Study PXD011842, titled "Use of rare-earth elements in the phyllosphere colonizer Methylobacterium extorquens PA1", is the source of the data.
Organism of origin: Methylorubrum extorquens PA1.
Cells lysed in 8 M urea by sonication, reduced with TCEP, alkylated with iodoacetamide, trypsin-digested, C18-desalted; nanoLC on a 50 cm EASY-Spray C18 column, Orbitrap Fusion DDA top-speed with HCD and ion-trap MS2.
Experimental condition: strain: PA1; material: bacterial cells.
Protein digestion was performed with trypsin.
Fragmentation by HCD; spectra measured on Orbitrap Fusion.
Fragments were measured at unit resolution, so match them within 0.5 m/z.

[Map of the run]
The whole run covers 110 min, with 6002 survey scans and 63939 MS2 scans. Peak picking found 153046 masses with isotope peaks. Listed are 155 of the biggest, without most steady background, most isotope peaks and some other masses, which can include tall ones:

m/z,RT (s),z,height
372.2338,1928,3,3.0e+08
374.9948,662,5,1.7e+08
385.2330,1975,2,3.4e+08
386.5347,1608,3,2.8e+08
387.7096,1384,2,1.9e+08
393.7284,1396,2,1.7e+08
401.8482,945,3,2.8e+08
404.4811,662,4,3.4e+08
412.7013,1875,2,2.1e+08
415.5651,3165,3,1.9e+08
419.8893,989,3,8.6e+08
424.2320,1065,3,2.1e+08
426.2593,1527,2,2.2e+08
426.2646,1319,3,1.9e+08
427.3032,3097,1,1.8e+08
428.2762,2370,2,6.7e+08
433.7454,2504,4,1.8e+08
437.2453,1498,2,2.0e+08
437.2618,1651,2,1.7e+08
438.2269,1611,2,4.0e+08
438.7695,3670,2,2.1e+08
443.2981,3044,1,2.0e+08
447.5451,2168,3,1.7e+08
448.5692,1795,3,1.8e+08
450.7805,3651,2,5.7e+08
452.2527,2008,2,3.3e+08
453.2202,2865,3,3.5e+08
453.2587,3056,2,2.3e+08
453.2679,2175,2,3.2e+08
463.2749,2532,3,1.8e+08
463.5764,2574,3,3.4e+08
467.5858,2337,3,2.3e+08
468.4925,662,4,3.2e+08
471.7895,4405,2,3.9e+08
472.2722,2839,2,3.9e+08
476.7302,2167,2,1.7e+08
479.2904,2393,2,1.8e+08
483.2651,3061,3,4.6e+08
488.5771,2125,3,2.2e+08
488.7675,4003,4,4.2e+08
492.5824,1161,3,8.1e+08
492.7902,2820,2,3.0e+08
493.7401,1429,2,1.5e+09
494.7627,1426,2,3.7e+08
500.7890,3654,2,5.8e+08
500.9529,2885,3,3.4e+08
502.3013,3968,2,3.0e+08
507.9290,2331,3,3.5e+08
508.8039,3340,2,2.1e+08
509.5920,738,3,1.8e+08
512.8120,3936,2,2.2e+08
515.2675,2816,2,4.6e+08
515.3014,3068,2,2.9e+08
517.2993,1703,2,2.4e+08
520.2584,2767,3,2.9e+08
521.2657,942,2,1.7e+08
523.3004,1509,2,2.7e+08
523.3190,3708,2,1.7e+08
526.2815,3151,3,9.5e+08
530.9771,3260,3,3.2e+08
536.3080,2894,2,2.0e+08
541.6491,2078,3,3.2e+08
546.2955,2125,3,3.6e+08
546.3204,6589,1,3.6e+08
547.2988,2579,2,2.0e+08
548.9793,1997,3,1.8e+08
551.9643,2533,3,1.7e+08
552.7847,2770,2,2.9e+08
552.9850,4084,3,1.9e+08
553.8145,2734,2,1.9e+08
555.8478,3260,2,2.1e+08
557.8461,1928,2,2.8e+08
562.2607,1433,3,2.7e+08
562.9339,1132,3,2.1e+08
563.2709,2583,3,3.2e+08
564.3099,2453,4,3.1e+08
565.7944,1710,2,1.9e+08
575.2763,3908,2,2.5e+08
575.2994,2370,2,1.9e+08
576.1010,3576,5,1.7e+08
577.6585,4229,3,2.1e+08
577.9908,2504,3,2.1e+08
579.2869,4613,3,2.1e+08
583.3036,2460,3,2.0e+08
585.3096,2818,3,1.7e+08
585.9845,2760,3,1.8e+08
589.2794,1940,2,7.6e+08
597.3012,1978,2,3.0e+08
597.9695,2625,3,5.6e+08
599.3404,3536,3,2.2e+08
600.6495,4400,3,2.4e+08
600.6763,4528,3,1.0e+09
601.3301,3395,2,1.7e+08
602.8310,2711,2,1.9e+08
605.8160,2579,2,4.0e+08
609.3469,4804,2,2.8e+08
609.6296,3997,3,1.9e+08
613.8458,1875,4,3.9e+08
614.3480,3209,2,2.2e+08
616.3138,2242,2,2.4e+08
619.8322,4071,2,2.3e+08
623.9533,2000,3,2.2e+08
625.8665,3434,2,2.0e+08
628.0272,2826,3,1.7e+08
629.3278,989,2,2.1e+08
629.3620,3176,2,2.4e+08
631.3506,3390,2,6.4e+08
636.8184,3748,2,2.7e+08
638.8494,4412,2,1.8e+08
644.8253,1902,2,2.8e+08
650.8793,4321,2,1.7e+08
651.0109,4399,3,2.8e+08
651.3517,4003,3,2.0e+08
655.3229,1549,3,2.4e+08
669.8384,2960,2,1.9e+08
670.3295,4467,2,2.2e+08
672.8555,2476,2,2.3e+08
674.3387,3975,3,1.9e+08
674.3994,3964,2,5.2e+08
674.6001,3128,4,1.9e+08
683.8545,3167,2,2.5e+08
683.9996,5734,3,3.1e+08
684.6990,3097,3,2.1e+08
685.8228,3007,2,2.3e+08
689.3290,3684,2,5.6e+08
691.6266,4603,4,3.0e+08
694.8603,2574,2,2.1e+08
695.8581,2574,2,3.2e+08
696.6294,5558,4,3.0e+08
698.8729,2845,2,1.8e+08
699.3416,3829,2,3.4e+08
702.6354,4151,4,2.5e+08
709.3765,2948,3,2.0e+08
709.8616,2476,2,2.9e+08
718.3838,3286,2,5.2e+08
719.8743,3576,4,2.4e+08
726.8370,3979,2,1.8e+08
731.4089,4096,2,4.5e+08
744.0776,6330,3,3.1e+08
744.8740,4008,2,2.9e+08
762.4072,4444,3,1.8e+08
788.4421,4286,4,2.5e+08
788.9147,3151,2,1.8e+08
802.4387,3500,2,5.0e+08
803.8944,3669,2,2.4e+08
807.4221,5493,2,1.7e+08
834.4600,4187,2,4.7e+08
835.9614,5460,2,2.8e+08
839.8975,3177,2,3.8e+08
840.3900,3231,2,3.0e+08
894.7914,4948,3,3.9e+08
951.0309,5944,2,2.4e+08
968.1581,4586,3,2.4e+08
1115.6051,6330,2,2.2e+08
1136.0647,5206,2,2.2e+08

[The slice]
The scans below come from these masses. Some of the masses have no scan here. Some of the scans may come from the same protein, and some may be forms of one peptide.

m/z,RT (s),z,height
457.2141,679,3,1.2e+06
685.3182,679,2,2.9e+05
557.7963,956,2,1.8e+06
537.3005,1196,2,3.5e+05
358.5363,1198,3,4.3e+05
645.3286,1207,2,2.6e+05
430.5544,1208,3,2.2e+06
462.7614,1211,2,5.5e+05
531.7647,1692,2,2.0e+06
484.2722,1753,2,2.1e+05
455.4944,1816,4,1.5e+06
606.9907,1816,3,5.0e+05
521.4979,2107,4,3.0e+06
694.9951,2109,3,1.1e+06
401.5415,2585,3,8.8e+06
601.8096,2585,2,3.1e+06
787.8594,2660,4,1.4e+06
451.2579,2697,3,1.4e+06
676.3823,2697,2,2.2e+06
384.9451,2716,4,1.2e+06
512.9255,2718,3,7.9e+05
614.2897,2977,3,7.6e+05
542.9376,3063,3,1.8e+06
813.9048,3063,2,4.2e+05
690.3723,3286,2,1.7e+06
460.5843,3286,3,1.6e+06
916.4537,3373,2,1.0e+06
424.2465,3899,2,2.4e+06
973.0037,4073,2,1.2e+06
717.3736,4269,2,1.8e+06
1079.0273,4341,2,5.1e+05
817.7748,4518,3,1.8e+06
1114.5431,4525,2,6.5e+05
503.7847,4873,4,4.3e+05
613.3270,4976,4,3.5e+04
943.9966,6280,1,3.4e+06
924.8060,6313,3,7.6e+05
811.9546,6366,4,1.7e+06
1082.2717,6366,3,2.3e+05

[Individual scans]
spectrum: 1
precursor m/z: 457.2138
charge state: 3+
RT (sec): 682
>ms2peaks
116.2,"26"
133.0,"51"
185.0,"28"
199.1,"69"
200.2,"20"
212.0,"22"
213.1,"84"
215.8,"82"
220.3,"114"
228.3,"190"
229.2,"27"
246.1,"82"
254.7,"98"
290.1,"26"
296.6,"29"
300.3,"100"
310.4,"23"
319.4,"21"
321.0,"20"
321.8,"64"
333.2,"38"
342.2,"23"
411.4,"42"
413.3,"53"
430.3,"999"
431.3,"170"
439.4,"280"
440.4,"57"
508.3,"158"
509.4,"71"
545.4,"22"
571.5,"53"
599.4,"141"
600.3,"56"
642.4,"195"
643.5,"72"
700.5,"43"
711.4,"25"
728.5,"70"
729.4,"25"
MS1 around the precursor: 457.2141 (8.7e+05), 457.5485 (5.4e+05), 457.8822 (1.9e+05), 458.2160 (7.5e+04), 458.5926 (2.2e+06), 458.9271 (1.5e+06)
Match: RAPNC(+57.02)EPDPGTR
Match probability: 0.99
Source protein: Carbamoyltransferase (KEC54_18150, A0AAX3WCX8, Methylorubrum extorquens)
Annotation:
mz,ion
430.3,y(4)
439.4,b(4)
642.4,y(6)
228.3,b(2)
431.3,y(4) iso1
599.4,b(5)
220.3,b(4)++
300.3,b(5)++
215.8,y(4)++
643.5,y(6) iso1
728.5,b(6)
321.8,y(6)++
440.4,b(4) iso1
600.3,b(5) iso1
333.2,y(3)
711.4,b(6)-NH3
729.4,b(6) iso1
545.4,y(5)

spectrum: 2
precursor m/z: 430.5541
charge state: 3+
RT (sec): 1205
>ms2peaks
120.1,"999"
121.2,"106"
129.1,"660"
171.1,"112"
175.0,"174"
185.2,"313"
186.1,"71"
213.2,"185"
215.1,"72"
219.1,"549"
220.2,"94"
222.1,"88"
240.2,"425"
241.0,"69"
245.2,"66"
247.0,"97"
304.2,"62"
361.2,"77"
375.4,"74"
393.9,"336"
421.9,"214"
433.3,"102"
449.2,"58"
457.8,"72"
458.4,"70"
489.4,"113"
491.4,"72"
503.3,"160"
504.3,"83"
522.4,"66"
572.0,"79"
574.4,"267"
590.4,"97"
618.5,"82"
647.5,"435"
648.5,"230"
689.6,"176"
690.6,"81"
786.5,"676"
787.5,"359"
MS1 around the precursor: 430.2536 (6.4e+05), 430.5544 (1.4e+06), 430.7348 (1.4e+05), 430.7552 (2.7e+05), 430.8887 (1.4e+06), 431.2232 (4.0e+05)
Match: FVEKPDAAGAER
Match probability: 0.99
Source protein: mannose-1-phosphate guanylyltransferase (algA, A0A2N9AIF7, Methylorubrum extorquens)
Annotation:
mz,ion
120.1,imm. F
786.5,y(8)
219.1,a(2)
393.9,y(8)++
574.4,y(6)
689.6,y(7)
175.0,y(1)
503.3,y(5)
247.0,b(2)
690.6,y(7) iso1
572.0,y(11)++
375.4,y(3)
457.8,y(9)++
522.4,y(10)++
304.2,y(2)

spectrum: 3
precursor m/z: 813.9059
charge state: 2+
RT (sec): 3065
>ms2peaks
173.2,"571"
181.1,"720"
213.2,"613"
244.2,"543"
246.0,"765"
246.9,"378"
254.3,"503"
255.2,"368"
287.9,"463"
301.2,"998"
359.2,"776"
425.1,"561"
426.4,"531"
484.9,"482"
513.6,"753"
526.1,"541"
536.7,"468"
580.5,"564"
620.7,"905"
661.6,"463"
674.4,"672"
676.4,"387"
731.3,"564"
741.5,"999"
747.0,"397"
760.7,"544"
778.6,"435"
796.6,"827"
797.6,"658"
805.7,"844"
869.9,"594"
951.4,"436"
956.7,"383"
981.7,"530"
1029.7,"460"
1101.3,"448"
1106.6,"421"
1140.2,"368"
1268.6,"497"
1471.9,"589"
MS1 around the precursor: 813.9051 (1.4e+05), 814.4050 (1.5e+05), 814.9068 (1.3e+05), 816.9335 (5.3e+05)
Match: RPGDVGEQGWADLAR
Match probability: 0.90
Source protein: Carbamoyltransferase (KEC54_18150, A0AAX3WCX8, Methylorubrum extorquens)
Annotation:
mz,ion
805.7,prec-NH3++
359.2,y(3)
246.0,y(2)
731.3,y(6)
426.4,b(4)
254.3,b(2)
1268.6,b(12)

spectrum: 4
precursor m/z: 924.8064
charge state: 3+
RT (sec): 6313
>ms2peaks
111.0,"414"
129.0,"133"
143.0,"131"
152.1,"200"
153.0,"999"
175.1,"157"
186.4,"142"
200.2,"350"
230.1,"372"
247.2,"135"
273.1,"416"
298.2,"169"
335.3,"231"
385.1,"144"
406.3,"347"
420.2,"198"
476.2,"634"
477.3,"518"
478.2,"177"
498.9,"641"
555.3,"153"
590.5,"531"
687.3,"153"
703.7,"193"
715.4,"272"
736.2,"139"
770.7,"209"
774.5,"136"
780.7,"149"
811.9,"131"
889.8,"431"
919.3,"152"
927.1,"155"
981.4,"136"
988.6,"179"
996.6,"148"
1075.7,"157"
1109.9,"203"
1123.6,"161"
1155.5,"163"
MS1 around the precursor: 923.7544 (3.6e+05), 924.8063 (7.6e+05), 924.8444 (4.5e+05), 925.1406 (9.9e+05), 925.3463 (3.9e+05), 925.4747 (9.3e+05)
Match: NLPDRTVEALFSGPAESVDALLAAC(+57.02)R
Match probability: 0.99
Source protein: acylphosphatase (acyP, A0A2N9APY7, Methylorubrum extorquens)
Annotation:
mz,ion
498.9,b(9)++
590.5,y(5)
200.2,a(2)
406.3,y(3)
715.4,y(14)++
335.3,y(2)
1109.9,b(10)
703.7,y(6)
988.6,y(9)
1075.7,y(10)
175.1,y(1)
687.3,y(13)++
555.3,b(10)++
919.3,prec-H2O+++
996.6,b(9)
774.5,y(7)

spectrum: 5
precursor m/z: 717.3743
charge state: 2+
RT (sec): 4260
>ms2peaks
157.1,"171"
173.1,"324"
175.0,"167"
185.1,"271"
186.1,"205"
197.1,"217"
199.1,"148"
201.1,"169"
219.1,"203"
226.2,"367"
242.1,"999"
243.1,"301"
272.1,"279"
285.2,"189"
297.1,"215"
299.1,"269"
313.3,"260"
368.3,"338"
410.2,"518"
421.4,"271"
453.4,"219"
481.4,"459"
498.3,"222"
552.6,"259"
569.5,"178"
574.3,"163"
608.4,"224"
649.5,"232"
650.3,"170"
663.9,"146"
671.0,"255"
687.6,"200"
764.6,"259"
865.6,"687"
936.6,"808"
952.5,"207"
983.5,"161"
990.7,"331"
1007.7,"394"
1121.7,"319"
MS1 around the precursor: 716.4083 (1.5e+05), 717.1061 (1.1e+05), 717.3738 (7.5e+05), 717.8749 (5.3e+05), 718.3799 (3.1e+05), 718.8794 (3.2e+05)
Match: GALANAATDLDFVR
Match probability: 0.99
Source protein: mannose-1-phosphate guanylyltransferase (algA, A0A2N9AIF7, Methylorubrum extorquens)
Annotation:
mz,ion
242.1,b(3)
936.6,y(8)
865.6,y(7)
481.4,b(6)-NH3
1007.7,y(9)
1121.7,y(10)
421.4,y(3)
313.3,b(4)
764.6,y(6)
552.6,y(10)-H2O++ or b(7)-NH3
649.5,y(5)
498.3,b(6)
285.2,a(4)
569.5,b(7)
157.1,y(1)-H2O
175.0,y(1)

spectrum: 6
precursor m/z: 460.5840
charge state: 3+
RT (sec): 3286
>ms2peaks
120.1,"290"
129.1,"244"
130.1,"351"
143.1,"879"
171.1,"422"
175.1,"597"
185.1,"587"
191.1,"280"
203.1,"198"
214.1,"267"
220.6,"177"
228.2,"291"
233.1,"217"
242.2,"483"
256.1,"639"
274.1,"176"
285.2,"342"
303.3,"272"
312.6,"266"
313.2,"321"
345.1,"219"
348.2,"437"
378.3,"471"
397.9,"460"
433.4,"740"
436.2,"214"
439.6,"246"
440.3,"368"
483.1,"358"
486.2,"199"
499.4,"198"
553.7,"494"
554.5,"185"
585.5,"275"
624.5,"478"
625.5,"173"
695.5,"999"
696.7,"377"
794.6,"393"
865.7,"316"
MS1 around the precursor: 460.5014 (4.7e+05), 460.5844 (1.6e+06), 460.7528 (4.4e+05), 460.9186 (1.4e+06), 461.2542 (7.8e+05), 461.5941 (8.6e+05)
Match: DSAAAVAVAALHGAR
Match probability: 0.99
Source protein: mannose-1-phosphate guanylyltransferase (algA, A0A2N9AIF7, Methylorubrum extorquens)
Annotation:
mz,ion
695.5,y(7)
433.4,y(9)++
175.1,y(1) or a(2)
553.7,y(12)++ or y(5)
624.5,y(6)
397.9,y(8)++
348.2,y(7)++
794.6,y(8)
696.7,y(7) iso1
440.3,y(4)
483.1,y(10)++
865.7,y(9)
228.2,y(2)-H2O
303.3,y(3)
345.1,b(4)
203.1,b(2)
274.1,b(3)
625.5,y(6) iso1

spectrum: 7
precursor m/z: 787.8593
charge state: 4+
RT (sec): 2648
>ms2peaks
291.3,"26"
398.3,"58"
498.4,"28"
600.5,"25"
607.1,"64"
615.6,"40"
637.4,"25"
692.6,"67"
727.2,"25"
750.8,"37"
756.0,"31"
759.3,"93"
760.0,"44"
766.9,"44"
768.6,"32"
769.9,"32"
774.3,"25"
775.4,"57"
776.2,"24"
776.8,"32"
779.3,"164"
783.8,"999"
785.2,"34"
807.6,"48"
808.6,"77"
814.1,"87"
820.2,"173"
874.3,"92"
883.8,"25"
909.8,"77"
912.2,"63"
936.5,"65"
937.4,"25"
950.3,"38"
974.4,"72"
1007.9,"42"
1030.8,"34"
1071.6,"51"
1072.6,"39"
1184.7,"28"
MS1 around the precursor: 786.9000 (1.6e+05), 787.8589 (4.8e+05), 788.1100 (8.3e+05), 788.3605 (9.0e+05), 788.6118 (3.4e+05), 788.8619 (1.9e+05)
Match: no confident match

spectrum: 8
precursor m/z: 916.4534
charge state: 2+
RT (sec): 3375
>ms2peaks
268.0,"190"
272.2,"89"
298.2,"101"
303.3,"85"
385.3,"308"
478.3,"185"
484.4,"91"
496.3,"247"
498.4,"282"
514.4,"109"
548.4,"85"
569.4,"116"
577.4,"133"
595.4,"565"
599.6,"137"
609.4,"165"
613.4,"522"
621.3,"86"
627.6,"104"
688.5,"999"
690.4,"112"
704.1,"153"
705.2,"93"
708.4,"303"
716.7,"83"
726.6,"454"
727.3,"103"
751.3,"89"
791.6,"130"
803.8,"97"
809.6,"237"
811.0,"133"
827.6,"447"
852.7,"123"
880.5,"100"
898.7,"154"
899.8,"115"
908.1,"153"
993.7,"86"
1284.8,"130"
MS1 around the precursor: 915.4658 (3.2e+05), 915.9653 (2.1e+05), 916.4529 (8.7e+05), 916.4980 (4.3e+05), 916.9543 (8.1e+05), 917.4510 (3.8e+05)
Match: GANRPTAEASLTDMLER
Match probability: 0.90
Source protein: Uncharacterized protein (BK022_15125, A0A1S1P3Z5, Methylorubrum extorquens)
Annotation:
mz,ion
708.4,b(14)++ or y(13)-H2O++
496.3,b(5)
478.3,b(5)-H2O
609.4,y(11)-H2O++
1284.8,b(13)
852.7,y(15)++
569.4,a(6)
548.4,y(4)

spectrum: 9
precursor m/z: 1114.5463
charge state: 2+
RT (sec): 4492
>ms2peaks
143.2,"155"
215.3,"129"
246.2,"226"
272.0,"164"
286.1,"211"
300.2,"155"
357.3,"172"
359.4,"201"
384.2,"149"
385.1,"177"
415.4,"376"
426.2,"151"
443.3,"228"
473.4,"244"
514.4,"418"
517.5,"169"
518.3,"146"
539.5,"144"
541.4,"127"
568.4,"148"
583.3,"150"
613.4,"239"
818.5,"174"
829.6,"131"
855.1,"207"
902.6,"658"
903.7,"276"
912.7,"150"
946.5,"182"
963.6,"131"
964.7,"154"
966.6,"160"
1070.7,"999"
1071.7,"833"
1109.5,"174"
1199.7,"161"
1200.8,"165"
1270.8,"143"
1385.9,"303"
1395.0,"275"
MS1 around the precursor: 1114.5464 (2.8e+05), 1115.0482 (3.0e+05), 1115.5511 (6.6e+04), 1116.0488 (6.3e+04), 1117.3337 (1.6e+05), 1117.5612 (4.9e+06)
Match: VDGIEVSEEAEPAPGAGFNIRA
Match probability: 0.99
Source protein: acylphosphatase (acyP, A0A2N9APY7, Methylorubrum extorquens)
Annotation:
mz,ion
1070.7,y(11)
1071.7,y(11) iso1
902.6,y(9)
514.4,b(5)
903.7,y(9) iso1
473.4,y(4)
613.4,b(6)
246.2,y(2)
359.4,y(3)
385.1,b(4)
357.3,a(4)
1199.7,y(12)
1270.8,y(13)
829.6,b(8)
215.3,b(2)

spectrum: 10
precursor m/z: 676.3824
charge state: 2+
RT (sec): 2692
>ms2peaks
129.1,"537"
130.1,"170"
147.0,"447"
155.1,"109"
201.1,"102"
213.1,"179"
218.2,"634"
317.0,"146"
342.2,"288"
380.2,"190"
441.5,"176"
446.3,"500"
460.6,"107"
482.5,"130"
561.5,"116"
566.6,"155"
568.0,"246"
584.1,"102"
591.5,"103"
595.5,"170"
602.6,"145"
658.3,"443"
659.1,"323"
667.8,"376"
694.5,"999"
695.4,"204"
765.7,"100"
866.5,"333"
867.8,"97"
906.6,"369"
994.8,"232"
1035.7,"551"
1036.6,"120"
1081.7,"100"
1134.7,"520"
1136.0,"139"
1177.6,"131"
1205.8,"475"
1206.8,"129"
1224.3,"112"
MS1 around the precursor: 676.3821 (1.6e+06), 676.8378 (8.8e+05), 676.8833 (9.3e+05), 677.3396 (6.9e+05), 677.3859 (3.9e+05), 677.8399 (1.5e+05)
Match: RVPELVPDEVAK
Match probability: 0.99
Source protein: NAD(P)H dehydrogenase (quinone) (Mext_4280, A9VY95, Methylorubrum extorquens)
Annotation:
mz,ion
694.5,b(6)
218.2,y(2)
1035.7,b(9)
129.1,a(1)
1134.7,b(10)
446.3,y(4)
1205.8,b(11)
147.0,y(1)
658.3,y(6)
667.8,prec-H2O++
906.6,b(8)
568.0,b(10)++
695.4,b(6) iso1
595.5,b(5)
317.0,y(3)
1177.6,y(11)-H2O or a(11)
482.5,b(4)
1206.8,b(11) iso1
1036.6,b(9) iso1
561.5,y(5)
201.1,y(2)-NH3

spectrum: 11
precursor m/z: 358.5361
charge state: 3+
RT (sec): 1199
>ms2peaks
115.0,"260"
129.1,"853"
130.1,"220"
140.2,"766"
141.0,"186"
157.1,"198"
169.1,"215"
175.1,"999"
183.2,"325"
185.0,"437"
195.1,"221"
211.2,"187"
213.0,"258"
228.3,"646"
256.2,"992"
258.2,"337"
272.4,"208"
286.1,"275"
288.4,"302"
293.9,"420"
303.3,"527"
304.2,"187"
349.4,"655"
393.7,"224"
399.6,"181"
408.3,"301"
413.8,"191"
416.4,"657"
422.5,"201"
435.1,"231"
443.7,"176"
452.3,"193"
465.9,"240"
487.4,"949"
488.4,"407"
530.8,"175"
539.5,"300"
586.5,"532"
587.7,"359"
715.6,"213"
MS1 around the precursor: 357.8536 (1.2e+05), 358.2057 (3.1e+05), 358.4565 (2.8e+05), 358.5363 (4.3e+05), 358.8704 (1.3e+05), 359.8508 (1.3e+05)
Match: ETGAEVALKR
Match probability: 0.99
Source protein: NAD(P)H dehydrogenase (quinone) (Mext_4280, A9VY95, Methylorubrum extorquens)
Annotation:
mz,ion
175.1,y(1)
487.4,y(4)
416.4,y(3)
586.5,y(5)
303.3,y(2)
293.9,y(5)++
288.4,b(3)
393.7,y(7)++
715.6,y(6)
422.5,y(8)++

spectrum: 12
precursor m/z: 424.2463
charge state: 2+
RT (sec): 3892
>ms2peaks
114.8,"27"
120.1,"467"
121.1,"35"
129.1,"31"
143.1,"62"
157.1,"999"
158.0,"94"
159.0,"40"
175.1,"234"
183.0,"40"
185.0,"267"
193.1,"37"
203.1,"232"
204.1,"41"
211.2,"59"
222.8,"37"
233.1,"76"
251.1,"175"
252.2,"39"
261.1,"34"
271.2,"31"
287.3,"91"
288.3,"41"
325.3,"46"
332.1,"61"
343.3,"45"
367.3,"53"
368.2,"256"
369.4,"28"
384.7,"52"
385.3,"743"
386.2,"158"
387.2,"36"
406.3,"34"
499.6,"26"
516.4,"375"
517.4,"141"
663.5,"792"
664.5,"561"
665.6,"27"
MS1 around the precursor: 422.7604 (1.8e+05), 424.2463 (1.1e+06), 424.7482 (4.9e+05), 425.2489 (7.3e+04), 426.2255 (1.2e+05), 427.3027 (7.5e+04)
Match: ALFMPLR
Match probability: 0.99
Source protein: Glutamate--tRNA ligase 2 (gltX2, A9W982, Methylorubrum extorquens)
Annotation:
mz,ion
157.1,a(2)
663.5,y(5)
385.3,y(3)
120.1,imm. F
516.4,y(4)
185.0,b(2)
368.2,y(3)-NH3
175.1,y(1)
386.2,y(3) iso1
517.4,y(4) iso1
367.3,y(3)-H2O
271.2,y(2)-NH3
369.4,y(3)-NH3 iso1

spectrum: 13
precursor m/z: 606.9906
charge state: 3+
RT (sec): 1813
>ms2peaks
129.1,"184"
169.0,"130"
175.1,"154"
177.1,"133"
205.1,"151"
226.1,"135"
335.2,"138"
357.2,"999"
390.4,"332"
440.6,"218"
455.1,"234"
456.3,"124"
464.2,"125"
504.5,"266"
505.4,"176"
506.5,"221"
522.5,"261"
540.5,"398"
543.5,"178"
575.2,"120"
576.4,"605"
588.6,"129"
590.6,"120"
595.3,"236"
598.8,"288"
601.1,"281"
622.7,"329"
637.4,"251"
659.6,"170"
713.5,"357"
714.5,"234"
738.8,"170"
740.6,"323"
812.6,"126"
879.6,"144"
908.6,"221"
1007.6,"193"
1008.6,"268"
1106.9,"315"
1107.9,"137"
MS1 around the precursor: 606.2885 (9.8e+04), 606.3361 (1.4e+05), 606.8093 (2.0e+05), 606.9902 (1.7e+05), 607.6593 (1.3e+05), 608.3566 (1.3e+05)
Match: AAVRDQVPAVVHADGTGR
Match probability: 0.90
Source protein: a variant or close relative of Carbamoyltransferase (KEC54_18150, A0AAX3WCX8, Methylorubrum extorquens)
Annotation:
mz,ion
357.2,y(7)++
576.4,y(6)
540.5,y(11)++
713.5,y(7)
390.4,y(4)
622.7,b(12)++
740.6,b(7)
1106.9,b(11)
601.1,prec-H2O+++
504.5,b(10)++
455.1,b(9)++
908.6,b(9)
1007.6,b(10)
505.4,y(5)
175.1,y(1)
1107.9,b(11) iso1
812.6,y(8)

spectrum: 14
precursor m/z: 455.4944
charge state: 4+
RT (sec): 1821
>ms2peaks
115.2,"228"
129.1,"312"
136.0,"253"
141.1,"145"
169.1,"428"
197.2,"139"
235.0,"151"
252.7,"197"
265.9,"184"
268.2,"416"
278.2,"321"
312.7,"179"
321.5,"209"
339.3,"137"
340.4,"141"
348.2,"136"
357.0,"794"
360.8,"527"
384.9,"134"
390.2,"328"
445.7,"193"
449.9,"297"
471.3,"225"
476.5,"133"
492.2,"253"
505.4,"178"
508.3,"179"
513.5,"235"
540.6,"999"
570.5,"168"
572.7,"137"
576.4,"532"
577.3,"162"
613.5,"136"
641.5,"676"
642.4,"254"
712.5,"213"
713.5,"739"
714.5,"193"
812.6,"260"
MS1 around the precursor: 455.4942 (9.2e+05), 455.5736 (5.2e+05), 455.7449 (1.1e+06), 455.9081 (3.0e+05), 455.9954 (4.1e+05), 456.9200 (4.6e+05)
Same neutral mass as scan 13, at another charge and at about the same time. Shared peaks include scan 13's y(4), y(5), y(6), y(7), y(8) and y(11)++.
Match: AAVRDQVPAVVHADGTGR
Match probability: 0.99
Source protein: a variant or close relative of Carbamoyltransferase (KEC54_18150, A0AAX3WCX8, Methylorubrum extorquens)
Annotation:
mz,ion
540.6,y(11)++
713.5,y(7)
641.5,b(6)
576.4,y(6)
360.8,y(11)+++
390.2,y(4)
812.6,y(8)
642.4,b(6) iso1
492.2,y(10)++
513.5,b(5)
115.2,a(2)
712.5,a(7)
321.5,b(6)++
714.5,y(7) iso1
505.4,y(5)
577.3,y(6) iso1
613.5,a(6) or b(12)-H2O++

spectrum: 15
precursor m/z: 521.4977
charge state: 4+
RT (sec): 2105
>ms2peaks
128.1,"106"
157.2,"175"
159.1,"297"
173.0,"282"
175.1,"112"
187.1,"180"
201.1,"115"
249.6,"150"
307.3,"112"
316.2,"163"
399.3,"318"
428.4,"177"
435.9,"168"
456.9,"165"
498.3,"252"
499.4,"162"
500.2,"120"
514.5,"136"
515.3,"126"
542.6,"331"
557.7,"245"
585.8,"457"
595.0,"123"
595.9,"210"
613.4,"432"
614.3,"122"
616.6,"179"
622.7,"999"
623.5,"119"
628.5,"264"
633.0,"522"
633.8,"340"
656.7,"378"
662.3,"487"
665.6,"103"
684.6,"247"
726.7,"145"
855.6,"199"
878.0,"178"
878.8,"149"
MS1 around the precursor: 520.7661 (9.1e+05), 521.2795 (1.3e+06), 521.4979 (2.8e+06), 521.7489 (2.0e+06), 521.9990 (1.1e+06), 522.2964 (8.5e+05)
Match: VTQEEEREGLDIADHGER
Match probability: 0.99
Source protein: Ammonium transporter (amtB, A0A1P8QV61, Methylorubrum extorquens)
Annotation:
mz,ion
662.3,y(17)+++
585.8,y(15)+++
613.4,y(5)
399.3,y(7)++
498.3,y(4)
684.6,y(6) or y(12)++
878.0,y(15)++
157.2,y(1)-H2O
456.9,y(8)++ or y(12)+++
614.3,y(5) iso1
201.1,b(2)
175.1,y(1)
307.3,y(5)++

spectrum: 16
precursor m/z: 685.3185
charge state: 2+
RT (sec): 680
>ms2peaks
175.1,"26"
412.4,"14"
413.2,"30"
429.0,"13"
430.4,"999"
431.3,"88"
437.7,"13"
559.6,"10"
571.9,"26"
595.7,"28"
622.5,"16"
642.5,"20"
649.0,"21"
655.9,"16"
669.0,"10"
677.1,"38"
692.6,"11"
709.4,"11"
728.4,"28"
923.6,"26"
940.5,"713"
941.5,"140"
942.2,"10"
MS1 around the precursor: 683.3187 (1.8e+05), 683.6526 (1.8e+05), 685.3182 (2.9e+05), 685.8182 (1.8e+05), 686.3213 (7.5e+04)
Same neutral mass as scan 1, in a different charge state and at about the same time. Shared peaks include that scan's b(6), y(4) and y(6).
Match: RAPNC(+57.02)EPDPGTR
Match probability: 0.90
Source protein: Carbamoyltransferase (KEC54_18150, A0AAX3WCX8, Methylorubrum extorquens)
Annotation:
mz,ion
430.4,y(4)
940.5,b(8)
941.5,b(8) iso1
431.3,y(4) iso1
728.4,b(6)
571.9,y(10)++
175.1,y(1)
923.6,b(8)-NH3
642.5,y(6)
412.4,y(4)-H2O

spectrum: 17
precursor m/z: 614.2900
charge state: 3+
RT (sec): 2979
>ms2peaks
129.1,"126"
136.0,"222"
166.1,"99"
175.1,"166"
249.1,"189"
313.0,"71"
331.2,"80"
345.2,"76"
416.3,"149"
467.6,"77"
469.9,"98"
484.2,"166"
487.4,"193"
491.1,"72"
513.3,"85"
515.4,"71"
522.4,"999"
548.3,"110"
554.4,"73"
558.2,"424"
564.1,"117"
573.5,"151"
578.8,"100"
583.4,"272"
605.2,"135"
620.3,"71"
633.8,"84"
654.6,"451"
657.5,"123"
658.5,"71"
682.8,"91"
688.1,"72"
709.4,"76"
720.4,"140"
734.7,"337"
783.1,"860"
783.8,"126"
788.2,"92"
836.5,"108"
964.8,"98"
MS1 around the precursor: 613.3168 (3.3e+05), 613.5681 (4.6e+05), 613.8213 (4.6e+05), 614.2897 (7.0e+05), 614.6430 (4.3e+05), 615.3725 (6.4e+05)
Match: LYPC(+57.02)YETPEELDRR
Match probability: 0.90
Source protein: Glutamate--tRNA ligase 2 (gltX2, A9W982, Methylorubrum extorquens)
Annotation:
mz,ion
522.4,y(12)+++
783.1,y(12)++
654.6,y(10)++
734.7,y(11)++
136.0,imm. Y
249.1,a(2)
175.1,y(1)
166.1,y(2)++
331.2,y(2)
345.2,y(5)++
688.1,y(5)

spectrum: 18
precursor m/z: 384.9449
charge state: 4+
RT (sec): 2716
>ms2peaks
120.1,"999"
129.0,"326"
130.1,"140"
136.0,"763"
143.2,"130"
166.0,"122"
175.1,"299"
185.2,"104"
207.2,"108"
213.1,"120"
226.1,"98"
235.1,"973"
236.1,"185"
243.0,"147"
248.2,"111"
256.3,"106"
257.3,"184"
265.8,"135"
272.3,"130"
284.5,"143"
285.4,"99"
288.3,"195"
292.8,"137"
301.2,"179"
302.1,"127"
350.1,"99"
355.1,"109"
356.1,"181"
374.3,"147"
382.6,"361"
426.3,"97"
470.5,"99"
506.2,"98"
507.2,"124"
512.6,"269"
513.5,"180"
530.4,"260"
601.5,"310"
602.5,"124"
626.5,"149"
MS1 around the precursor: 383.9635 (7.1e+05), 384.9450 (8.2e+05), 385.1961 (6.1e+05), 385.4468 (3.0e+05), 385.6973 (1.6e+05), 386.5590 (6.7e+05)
Match: PHFEDFYANKLR
Match probability: 0.99
Source protein: Uncharacterized protein (BK022_15125, A0A1S1P3Z5, Methylorubrum extorquens)
Annotation:
mz,ion
120.1,imm. F
235.1,b(2)
136.0,imm. Y
382.6,y(6)++
601.5,y(5)
175.1,y(1)
530.4,y(4)
288.3,y(2)
626.5,b(5)
602.5,y(5) iso1
207.2,a(2)

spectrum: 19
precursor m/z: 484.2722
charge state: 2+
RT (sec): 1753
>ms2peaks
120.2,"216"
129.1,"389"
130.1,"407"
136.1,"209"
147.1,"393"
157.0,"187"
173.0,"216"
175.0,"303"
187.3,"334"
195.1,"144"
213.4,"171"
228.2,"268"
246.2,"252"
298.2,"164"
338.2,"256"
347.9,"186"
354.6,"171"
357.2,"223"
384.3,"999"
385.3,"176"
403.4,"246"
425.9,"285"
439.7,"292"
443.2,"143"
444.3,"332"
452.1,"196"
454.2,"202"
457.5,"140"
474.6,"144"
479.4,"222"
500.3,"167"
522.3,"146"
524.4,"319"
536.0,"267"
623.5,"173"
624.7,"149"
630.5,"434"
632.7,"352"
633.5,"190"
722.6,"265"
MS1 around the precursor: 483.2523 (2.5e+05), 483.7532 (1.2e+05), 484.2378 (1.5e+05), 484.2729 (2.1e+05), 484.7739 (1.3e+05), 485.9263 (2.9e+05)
Match: AEHWVVVK
Match probability: 0.99
Source protein: mannose-1-phosphate guanylyltransferase (algA, A0A2N9AIF7, Methylorubrum extorquens)
Annotation:
mz,ion
384.3,y(6)++
630.5,y(5)
147.1,y(1)
129.1,y(1)-H2O
444.3,y(4)
524.4,b(4)
228.2,y(2)-H2O
722.6,b(6)
338.2,b(3)
246.2,y(2)
173.0,a(2)
623.5,b(5)

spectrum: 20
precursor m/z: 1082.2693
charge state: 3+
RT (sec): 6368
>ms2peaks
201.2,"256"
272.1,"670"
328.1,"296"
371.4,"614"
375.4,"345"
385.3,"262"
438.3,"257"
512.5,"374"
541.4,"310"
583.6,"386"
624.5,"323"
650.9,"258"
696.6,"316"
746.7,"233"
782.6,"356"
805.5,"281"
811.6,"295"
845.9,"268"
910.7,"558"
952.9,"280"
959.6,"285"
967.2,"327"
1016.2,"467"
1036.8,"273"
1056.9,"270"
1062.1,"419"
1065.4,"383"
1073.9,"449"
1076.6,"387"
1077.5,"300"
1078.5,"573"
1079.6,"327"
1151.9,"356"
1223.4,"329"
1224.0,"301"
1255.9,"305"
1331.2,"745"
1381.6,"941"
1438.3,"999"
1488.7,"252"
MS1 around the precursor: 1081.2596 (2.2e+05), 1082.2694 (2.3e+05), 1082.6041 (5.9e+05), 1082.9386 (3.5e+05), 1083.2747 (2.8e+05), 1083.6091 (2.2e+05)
Match: SLAVLTGSAEAVRPIASLDELAGLVDLAHLSR
Match probability: 0.90
Source protein: Glutamate--tRNA ligase 2 (gltX2, A9W982, Methylorubrum extorquens)
Annotation:
mz,ion
1381.6,y(27)++
1331.2,y(26)++
272.1,b(3)
371.4,b(4)
910.7,y(8)
1073.9,y(20)++
1076.6,prec-H2O+++
583.6,y(5)
512.5,y(4)
782.6,b(9)-H2O
1151.9,y(11)
375.4,y(3)
1223.4,y(23)++
624.5,b(7)-H2O
696.6,y(6)
1255.9,b(13)
811.6,y(7)
201.2,b(2)

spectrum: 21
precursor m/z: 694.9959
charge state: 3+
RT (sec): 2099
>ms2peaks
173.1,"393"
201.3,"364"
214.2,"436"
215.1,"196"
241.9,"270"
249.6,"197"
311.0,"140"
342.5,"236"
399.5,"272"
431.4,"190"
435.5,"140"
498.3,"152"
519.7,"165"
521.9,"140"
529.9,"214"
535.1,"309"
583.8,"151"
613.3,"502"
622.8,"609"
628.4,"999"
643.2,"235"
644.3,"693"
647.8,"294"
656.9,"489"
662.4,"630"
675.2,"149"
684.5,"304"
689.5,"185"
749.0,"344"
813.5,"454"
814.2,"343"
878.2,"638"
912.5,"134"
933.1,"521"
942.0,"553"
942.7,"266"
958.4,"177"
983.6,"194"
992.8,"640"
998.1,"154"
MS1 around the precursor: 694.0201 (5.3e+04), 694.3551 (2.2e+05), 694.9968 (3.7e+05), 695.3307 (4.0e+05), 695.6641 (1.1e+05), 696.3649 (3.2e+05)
Same neutral mass as scan 15, in a different charge state and at about the same time. The peaks in common include that scan's b(2), y(4), y(5), y(7)++, y(15)++ and y(17)+++.
Match: VTQEEEREGLDIADHGER
Match probability: 0.99
Source protein: Ammonium transporter (amtB, A0A1P8QV61, Methylorubrum extorquens)
Annotation:
mz,ion
628.4,y(16)+++
644.3,b(11)++
992.8,y(17)++
878.2,y(15)++
662.4,y(17)+++
942.0,y(16)++
613.3,y(5)
813.5,y(14)++
173.1,a(2)
201.3,b(2)
749.0,y(13)++
684.5,y(6) or y(12)++
399.5,y(7)++
529.9,b(9)++
983.6,b(8)-H2O or y(17)-H2O++
498.3,y(4)
912.5,y(8)

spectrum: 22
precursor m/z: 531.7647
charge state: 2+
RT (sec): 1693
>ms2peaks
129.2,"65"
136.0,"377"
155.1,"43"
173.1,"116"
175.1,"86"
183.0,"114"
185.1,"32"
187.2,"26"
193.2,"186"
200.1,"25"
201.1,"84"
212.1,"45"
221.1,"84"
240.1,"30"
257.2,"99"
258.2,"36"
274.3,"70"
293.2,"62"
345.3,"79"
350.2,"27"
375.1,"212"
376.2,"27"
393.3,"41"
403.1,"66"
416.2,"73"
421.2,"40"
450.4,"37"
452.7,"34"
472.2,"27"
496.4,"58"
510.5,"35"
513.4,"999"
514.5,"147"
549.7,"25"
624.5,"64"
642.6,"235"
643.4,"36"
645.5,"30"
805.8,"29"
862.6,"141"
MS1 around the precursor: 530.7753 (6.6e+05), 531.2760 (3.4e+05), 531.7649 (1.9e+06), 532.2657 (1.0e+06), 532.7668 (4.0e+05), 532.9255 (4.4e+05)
Match: EAGYEPAAVR
Match probability: 0.99
Source protein: Glutamate--tRNA ligase 2 (gltX2, A9W982, Methylorubrum extorquens)
Annotation:
mz,ion
513.4,y(5)
136.0,imm. Y
642.6,y(6)
514.5,y(5) iso1
862.6,y(8)
173.1,a(2)
183.0,b(2)-H2O
257.2,y(5)++ or y(2)-NH3
175.1,y(1)
201.1,b(2)
345.3,y(3)
416.2,y(4)
274.3,y(2)
624.5,y(6)-H2O
496.4,y(5)-NH3
393.3,a(4)
421.2,b(4)
258.2,b(3)
643.4,y(6) iso1
240.1,b(3)-H2O

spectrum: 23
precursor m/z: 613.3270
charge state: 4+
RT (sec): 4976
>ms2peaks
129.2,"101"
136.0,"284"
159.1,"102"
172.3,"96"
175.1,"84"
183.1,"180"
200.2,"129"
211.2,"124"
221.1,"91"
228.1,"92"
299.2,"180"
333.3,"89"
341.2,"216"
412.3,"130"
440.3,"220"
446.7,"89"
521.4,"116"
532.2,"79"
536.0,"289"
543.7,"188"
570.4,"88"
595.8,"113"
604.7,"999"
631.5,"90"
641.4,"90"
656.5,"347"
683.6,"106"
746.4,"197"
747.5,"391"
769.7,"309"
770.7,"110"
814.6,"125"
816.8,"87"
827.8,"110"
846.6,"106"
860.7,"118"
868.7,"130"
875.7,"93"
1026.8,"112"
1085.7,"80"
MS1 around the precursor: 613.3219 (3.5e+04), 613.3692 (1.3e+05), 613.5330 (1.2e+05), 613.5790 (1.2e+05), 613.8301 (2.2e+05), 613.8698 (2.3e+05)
Match: KWPTGIYLGWYPIKDVSGVDR
Match probability: 0.99
Source protein: Ribosomal RNA large subunit methyltransferase J (rlmJ, A0A1S1P1U8, Methylorubrum extorquens)
Annotation:
mz,ion
747.5,y(7)
536.0,y(14)+++
136.0,imm. Y
746.4,y(13)++
543.7,y(10)++
412.3,b(3)
846.6,b(7)
683.6,b(11)++ or b(6)
159.1,imm. W
875.7,y(8)
570.4,b(5)
175.1,y(1)
1085.7,y(10)

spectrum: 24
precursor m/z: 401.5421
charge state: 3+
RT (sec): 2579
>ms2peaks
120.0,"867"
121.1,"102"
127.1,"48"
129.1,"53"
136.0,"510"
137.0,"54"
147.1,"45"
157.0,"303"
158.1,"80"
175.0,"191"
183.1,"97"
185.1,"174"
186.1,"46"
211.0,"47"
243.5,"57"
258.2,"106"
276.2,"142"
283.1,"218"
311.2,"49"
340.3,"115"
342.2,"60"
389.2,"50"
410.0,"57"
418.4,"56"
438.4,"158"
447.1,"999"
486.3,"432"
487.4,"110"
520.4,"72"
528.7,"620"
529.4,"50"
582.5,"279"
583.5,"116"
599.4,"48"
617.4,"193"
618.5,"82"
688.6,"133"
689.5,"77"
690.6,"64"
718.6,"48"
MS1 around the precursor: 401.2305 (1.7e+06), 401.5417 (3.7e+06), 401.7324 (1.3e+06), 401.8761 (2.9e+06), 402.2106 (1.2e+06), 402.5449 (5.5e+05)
Match: FYGPRPFYR
Match probability: 0.85
Source protein: Uncharacterized protein (KEC54_14535, A0AAX3W8S4, Methylorubrum extorquens)
Annotation:
mz,ion
447.1,y(7)++
120.0,imm. F
528.7,y(8)++
136.0,imm. Y
157.0,y(1)-H2O
582.5,y(4)
283.1,a(2)
175.0,y(1)
583.5,y(4) iso1
340.3,a(3)
418.4,y(6)++
718.6,b(6)

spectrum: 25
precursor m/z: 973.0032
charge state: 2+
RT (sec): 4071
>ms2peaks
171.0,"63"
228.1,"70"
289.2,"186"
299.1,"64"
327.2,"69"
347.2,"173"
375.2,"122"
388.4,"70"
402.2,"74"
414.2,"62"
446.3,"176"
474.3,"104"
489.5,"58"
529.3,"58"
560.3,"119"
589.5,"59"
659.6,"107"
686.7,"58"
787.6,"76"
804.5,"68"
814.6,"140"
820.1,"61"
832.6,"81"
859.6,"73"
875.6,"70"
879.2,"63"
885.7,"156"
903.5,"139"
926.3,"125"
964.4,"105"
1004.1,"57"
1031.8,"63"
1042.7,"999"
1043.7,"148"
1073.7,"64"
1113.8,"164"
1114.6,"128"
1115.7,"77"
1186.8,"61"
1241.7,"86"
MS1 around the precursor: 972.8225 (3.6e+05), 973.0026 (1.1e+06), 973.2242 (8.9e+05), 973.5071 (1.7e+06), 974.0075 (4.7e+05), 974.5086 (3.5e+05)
Match: GLGFVDDGAAPGTQVATVAAK
Match probability: 0.99
Source protein: Divergent polysaccharide deacetylase family protein (KEC54_12890, A0AAX3WPR1, Methylorubrum extorquens)
Annotation:
mz,ion
1042.7,y(11)
289.2,y(3)
446.3,a(5)
347.2,a(4)
1113.8,y(12)
1043.7,y(11) iso1
814.6,b(9)-H2O
903.5,b(10)
1114.6,y(12) iso1
375.2,b(4)
560.3,y(6)
659.6,y(7)
964.4,prec-H2O++
474.3,b(5)
1241.7,y(14)
832.6,b(9)
787.6,y(8)
859.6,y(18)++
228.1,b(3)
388.4,y(4)
875.6,a(10)
804.5,a(9)
879.2,y(19)-H2O++
171.0,b(2)
589.5,b(6)
489.5,y(5)

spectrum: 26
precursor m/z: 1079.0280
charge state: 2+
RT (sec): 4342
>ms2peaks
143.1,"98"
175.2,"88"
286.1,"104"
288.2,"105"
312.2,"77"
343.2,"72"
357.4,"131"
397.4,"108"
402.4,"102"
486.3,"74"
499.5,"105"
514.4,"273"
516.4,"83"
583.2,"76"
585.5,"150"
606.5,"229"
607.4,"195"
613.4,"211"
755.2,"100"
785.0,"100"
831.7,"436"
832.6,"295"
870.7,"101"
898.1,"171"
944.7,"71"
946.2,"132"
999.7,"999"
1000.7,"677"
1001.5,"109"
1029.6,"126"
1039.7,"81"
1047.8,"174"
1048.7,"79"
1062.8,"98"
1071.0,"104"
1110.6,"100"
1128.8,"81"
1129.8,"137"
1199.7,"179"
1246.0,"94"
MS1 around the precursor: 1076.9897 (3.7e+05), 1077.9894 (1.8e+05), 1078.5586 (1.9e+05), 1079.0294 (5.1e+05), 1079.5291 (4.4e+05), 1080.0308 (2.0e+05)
Compared with scan 9, the neutral mass is about 71.04 Da lighter. Shared peaks include that scan's b(5) and b(6). Shifted by that mass: that scan's y(2) to 175.2 (y(1) here), y(3) to 288.2 (y(2) here), y(4) to 402.4 (y(3) here), y(9) to 831.7 (y(8) here), y(11) to 999.7 (y(10) here).
Match: VDGIEVSEEAEPAPGAGFNIR
Match probability: 0.99
Source protein: acylphosphatase (acyP, A0A2N9APY7, Methylorubrum extorquens)
Annotation:
mz,ion
999.7,y(10)
1000.7,y(10) iso1
831.7,y(8)
832.6,y(8) iso1
514.4,b(5)
606.5,y(5)
613.4,b(6)
1199.7,y(12)
585.5,a(6)
357.4,a(4)
1029.6,b(10)
288.2,y(2)
402.4,y(3)
1110.6,y(11)-H2O
175.2,y(1)
1128.8,y(11)
486.3,a(5)

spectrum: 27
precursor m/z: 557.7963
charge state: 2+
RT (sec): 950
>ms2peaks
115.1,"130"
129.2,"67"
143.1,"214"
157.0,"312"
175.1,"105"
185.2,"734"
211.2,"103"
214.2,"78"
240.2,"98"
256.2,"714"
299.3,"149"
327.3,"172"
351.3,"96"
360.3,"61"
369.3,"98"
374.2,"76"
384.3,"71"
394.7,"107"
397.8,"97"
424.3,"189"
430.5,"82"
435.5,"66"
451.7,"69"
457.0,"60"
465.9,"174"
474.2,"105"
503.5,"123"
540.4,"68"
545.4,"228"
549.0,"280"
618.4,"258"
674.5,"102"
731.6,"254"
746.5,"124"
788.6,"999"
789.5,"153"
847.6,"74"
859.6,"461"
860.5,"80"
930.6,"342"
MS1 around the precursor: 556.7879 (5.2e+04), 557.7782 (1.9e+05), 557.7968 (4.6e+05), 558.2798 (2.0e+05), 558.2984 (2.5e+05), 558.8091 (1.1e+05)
Match: LAAAGGEANAAAK
Match probability: 0.99
Source protein: Ammonium transporter (amtB, A0A1P8QV61, Methylorubrum extorquens)
Annotation:
mz,ion
788.6,y(9)
185.2,b(2)
256.2,b(3)
859.6,y(10)
930.6,y(11)
157.0,a(2)
549.0,prec-H2O++
731.6,y(8)
545.4,y(6)
465.9,y(11)++
327.3,b(4)
789.5,y(9) iso1
299.3,a(4)
394.7,y(9)++
474.2,y(5)
674.5,y(7)
430.5,y(10)++
860.5,y(10) iso1
384.3,b(5)
129.2,y(1)-H2O
360.3,y(4)
457.0,y(11)-H2O++

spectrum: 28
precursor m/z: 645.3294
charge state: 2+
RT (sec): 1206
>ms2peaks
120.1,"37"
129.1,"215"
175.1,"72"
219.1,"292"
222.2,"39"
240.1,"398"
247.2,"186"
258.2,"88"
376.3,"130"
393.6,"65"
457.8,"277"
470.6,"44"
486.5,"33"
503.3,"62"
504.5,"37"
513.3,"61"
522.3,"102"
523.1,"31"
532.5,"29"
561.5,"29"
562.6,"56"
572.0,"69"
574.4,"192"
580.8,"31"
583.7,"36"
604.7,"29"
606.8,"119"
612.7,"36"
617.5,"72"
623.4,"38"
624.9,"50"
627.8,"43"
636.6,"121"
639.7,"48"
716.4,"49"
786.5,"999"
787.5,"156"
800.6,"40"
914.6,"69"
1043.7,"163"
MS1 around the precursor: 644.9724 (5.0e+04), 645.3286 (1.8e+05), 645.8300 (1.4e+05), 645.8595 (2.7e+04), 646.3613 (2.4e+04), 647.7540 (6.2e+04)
Same neutral mass as scan 2, in a different charge state and at about the same time. Recurring here: scan 2's b(2), y(5), y(6), y(8), y(9)++, y(10)++ and y(11)++.
Match: FVEKPDAAGAER
Match probability: 0.99
Source protein: mannose-1-phosphate guanylyltransferase (algA, A0A2N9AIF7, Methylorubrum extorquens)
Annotation:
mz,ion
786.5,y(8)
219.1,a(2)
457.8,y(9)++
574.4,y(6)
247.2,b(2)
1043.7,y(10)
787.5,b(7)
376.3,b(3)
636.6,prec-H2O++
522.3,y(10)++
914.6,y(9)
572.0,y(11)++
503.3,y(5)
716.4,b(6)

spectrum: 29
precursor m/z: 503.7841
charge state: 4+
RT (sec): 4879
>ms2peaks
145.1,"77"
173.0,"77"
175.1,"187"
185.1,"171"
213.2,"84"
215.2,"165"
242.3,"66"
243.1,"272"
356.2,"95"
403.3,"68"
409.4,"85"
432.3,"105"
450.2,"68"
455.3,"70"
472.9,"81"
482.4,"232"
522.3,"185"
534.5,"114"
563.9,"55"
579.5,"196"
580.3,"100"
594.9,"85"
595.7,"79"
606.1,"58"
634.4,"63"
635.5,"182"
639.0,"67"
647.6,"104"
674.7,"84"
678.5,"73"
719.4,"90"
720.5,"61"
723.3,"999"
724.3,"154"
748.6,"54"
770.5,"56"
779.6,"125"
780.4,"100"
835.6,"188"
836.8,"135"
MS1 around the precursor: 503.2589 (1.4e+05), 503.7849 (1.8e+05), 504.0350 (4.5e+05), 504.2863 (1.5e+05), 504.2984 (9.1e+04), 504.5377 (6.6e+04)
Match: VLELLPHRYPFLMIDR
Match probability: 0.99
Source protein: 3-hydroxyacyl-[acyl-carrier-protein] dehydratase FabZ (fabZ, A0AAX3WGT5, Methylorubrum extorquens)
Annotation:
mz,ion
723.3,y(11)++
482.4,y(11)+++
175.1,y(1)
779.6,y(12)++
534.5,y(4)
647.6,y(5) or b(6)-H2O
674.7,y(10)++ or b(11)-H2O++
213.2,b(2)
455.3,b(4)
403.3,y(3)
606.1,y(9)++
770.5,y(12)-H2O++

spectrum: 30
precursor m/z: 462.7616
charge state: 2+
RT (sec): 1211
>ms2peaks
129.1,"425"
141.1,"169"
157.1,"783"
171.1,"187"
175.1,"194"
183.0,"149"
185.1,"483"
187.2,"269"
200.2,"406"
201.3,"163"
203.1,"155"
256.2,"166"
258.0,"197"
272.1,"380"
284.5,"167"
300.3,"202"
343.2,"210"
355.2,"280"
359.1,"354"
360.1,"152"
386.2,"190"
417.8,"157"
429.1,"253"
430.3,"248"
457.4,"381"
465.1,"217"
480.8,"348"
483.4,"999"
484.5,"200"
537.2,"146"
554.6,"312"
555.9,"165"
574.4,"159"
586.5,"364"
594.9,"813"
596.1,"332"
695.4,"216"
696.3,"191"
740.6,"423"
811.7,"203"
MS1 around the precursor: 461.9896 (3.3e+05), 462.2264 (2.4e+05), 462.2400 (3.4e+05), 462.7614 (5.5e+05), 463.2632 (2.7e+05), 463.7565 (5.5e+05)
Match: IADAAPPAAK
Match probability: 0.99
Source protein: Divergent polysaccharide deacetylase family protein (KEC54_12890, A0AAX3WPR1, Methylorubrum extorquens)
Annotation:
mz,ion
483.4,y(5)
157.1,a(2)
185.1,b(2)
740.6,y(8)
200.2,y(2)-H2O
272.1,a(3)
554.6,y(6)
343.2,a(4)
811.7,y(9)
300.3,b(3)
484.5,y(5) iso1
386.2,y(4)

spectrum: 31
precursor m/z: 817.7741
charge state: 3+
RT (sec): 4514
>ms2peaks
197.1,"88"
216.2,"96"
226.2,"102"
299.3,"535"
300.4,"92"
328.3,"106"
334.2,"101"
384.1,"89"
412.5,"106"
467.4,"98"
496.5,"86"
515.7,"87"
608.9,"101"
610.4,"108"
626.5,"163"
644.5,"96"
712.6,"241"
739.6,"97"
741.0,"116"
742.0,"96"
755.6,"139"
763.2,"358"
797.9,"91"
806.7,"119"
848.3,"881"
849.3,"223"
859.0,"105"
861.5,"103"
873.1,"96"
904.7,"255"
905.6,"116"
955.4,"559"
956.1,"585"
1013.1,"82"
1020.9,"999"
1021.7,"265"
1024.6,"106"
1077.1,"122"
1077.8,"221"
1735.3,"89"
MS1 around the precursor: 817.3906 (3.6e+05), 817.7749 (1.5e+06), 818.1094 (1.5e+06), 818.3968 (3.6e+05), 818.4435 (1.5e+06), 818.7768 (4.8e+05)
Match: LGQIMTLGITPTRPATEYGYIR
Match probability: 0.90
Source protein: mannose-1-phosphate guanylyltransferase (algA, A0A2N9AIF7, Methylorubrum extorquens)
Annotation:
mz,ion
1020.9,y(18)++
848.3,y(15)++
955.4,y(17)++
299.3,b(3)
763.2,y(13)++
904.7,y(16)++
712.6,y(12)++
1077.1,y(19)++
412.5,b(4)
226.2,y(3)++
644.5,b(6)

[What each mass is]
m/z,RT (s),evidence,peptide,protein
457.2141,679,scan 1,RAPNC(+57.02)EPDPGTR,Carbamoyltransferase (A0AAX3WCX8)
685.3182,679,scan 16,RAPNC(+57.02)EPDPGTR,Carbamoyltransferase (A0AAX3WCX8)
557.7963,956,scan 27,LAAAGGEANAAAK,amtB
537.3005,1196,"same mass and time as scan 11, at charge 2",ETGAEVALKR,Mext_4280
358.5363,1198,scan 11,ETGAEVALKR,Mext_4280
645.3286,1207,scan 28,FVEKPDAAGAER,algA
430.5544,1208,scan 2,FVEKPDAAGAER,algA
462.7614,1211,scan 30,IADAAPPAAK,Divergent polysaccharide deacetylase family protein (A0AAX3WPR1)
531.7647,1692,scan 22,EAGYEPAAVR,gltX2
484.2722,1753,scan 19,AEHWVVVK,algA
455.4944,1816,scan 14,AAVRDQVPAVVHADGTGR,a variant or close relative of Carbamoyltransferase (A0AAX3WCX8)
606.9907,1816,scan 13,AAVRDQVPAVVHADGTGR,a variant or close relative of Carbamoyltransferase (A0AAX3WCX8)
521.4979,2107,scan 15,VTQEEEREGLDIADHGER,amtB
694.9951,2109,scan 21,VTQEEEREGLDIADHGER,amtB
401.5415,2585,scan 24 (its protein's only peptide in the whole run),FYGPRPFYR,Uncharacterized protein (A0AAX3W8S4) (rests on one peptide)
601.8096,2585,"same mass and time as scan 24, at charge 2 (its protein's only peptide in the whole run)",FYGPRPFYR,Uncharacterized protein (A0AAX3W8S4) (rests on one peptide)
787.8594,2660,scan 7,unlabelled,-
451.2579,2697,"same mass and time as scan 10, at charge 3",RVPELVPDEVAK,Mext_4280
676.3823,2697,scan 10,RVPELVPDEVAK,Mext_4280
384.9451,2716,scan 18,PHFEDFYANKLR,Uncharacterized protein (A0A1S1P3Z5)
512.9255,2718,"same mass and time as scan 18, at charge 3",PHFEDFYANKLR,Uncharacterized protein (A0A1S1P3Z5)
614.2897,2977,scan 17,LYPC(+57.02)YETPEELDRR,gltX2
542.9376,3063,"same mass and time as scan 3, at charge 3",RPGDVGEQGWADLAR,Carbamoyltransferase (A0AAX3WCX8)
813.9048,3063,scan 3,RPGDVGEQGWADLAR,Carbamoyltransferase (A0AAX3WCX8)
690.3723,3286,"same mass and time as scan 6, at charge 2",DSAAAVAVAALHGAR,algA
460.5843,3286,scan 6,DSAAAVAVAALHGAR,algA
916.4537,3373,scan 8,GANRPTAEASLTDMLER,Uncharacterized protein (A0A1S1P3Z5)
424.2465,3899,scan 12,ALFMPLR,gltX2
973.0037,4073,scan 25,GLGFVDDGAAPGTQVATVAAK,Divergent polysaccharide deacetylase family protein (A0AAX3WPR1)
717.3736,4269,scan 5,GALANAATDLDFVR,algA
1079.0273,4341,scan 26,VDGIEVSEEAEPAPGAGFNIR,acyP
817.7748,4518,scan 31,LGQIMTLGITPTRPATEYGYIR,algA
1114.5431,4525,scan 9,VDGIEVSEEAEPAPGAGFNIRA,acyP
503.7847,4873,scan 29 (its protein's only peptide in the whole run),VLELLPHRYPFLMIDR,fabZ (rests on one peptide)
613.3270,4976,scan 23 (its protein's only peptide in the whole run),KWPTGIYLGWYPIKDVSGVDR,rlmJ (rests on one peptide)
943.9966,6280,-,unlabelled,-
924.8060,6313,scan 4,NLPDRTVEALFSGPAESVDALLAAC(+57.02)R,acyP
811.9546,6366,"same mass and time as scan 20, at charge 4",SLAVLTGSAEAVRPIASLDELAGLVDLAHLSR,gltX2
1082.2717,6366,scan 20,SLAVLTGSAEAVRPIASLDELAGLVDLAHLSR,gltX2

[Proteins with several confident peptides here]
- Scans 1, 3, 13, 14 and 16: 3 peptides of Carbamoyltransferase (KEC54_18150, A0AAX3WCX8, Methylorubrum extorquens) or of its close relatives.
- Scans 2, 5, 6, 19, 28 and 31: 5 peptides of mannose-1-phosphate guanylyltransferase (algA, A0A2N9AIF7, Methylorubrum extorquens). These scans cover residues 94-108, 143-164, 181-192, 229-242 and 407-414 of its 477 residues.
- Scans 4, 9 and 26: 3 peptides of acylphosphatase (acyP, A0A2N9APY7, Methylorubrum extorquens). These scans cover residues 40-65 and 73-94 of its 94 residues.
- Scans 8 and 18: 2 peptides of Uncharacterized protein (BK022_15125, A0A1S1P3Z5, Methylorubrum extorquens). These scans cover residues 2-13 and 29-45 of its 113 residues.
- Scans 10 and 11: 2 peptides of NAD(P)H dehydrogenase (quinone) (Mext_4280, A9VY95, Methylorubrum extorquens). These scans cover residues 28-48 of its 199 residues.
- Scans 12, 17, 20 and 22: 4 peptides of Glutamate--tRNA ligase 2 (gltX2, A9W982, Methylorubrum extorquens). These scans cover residues 96-109, 257-298 and 410-416 of its 449 residues.
- Scans 15, 21 and 27: 2 peptides of Ammonium transporter (amtB, A0A1P8QV61, Methylorubrum extorquens). These scans cover residues 209-221 and 477-494 of its 498 residues.
- Scans 25 and 30: 2 peptides of Divergent polysaccharide deacetylase family protein (KEC54_12890, A0AAX3WPR1, Methylorubrum extorquens). These scans cover residues 85-94 and 302-322 of its 409 residues.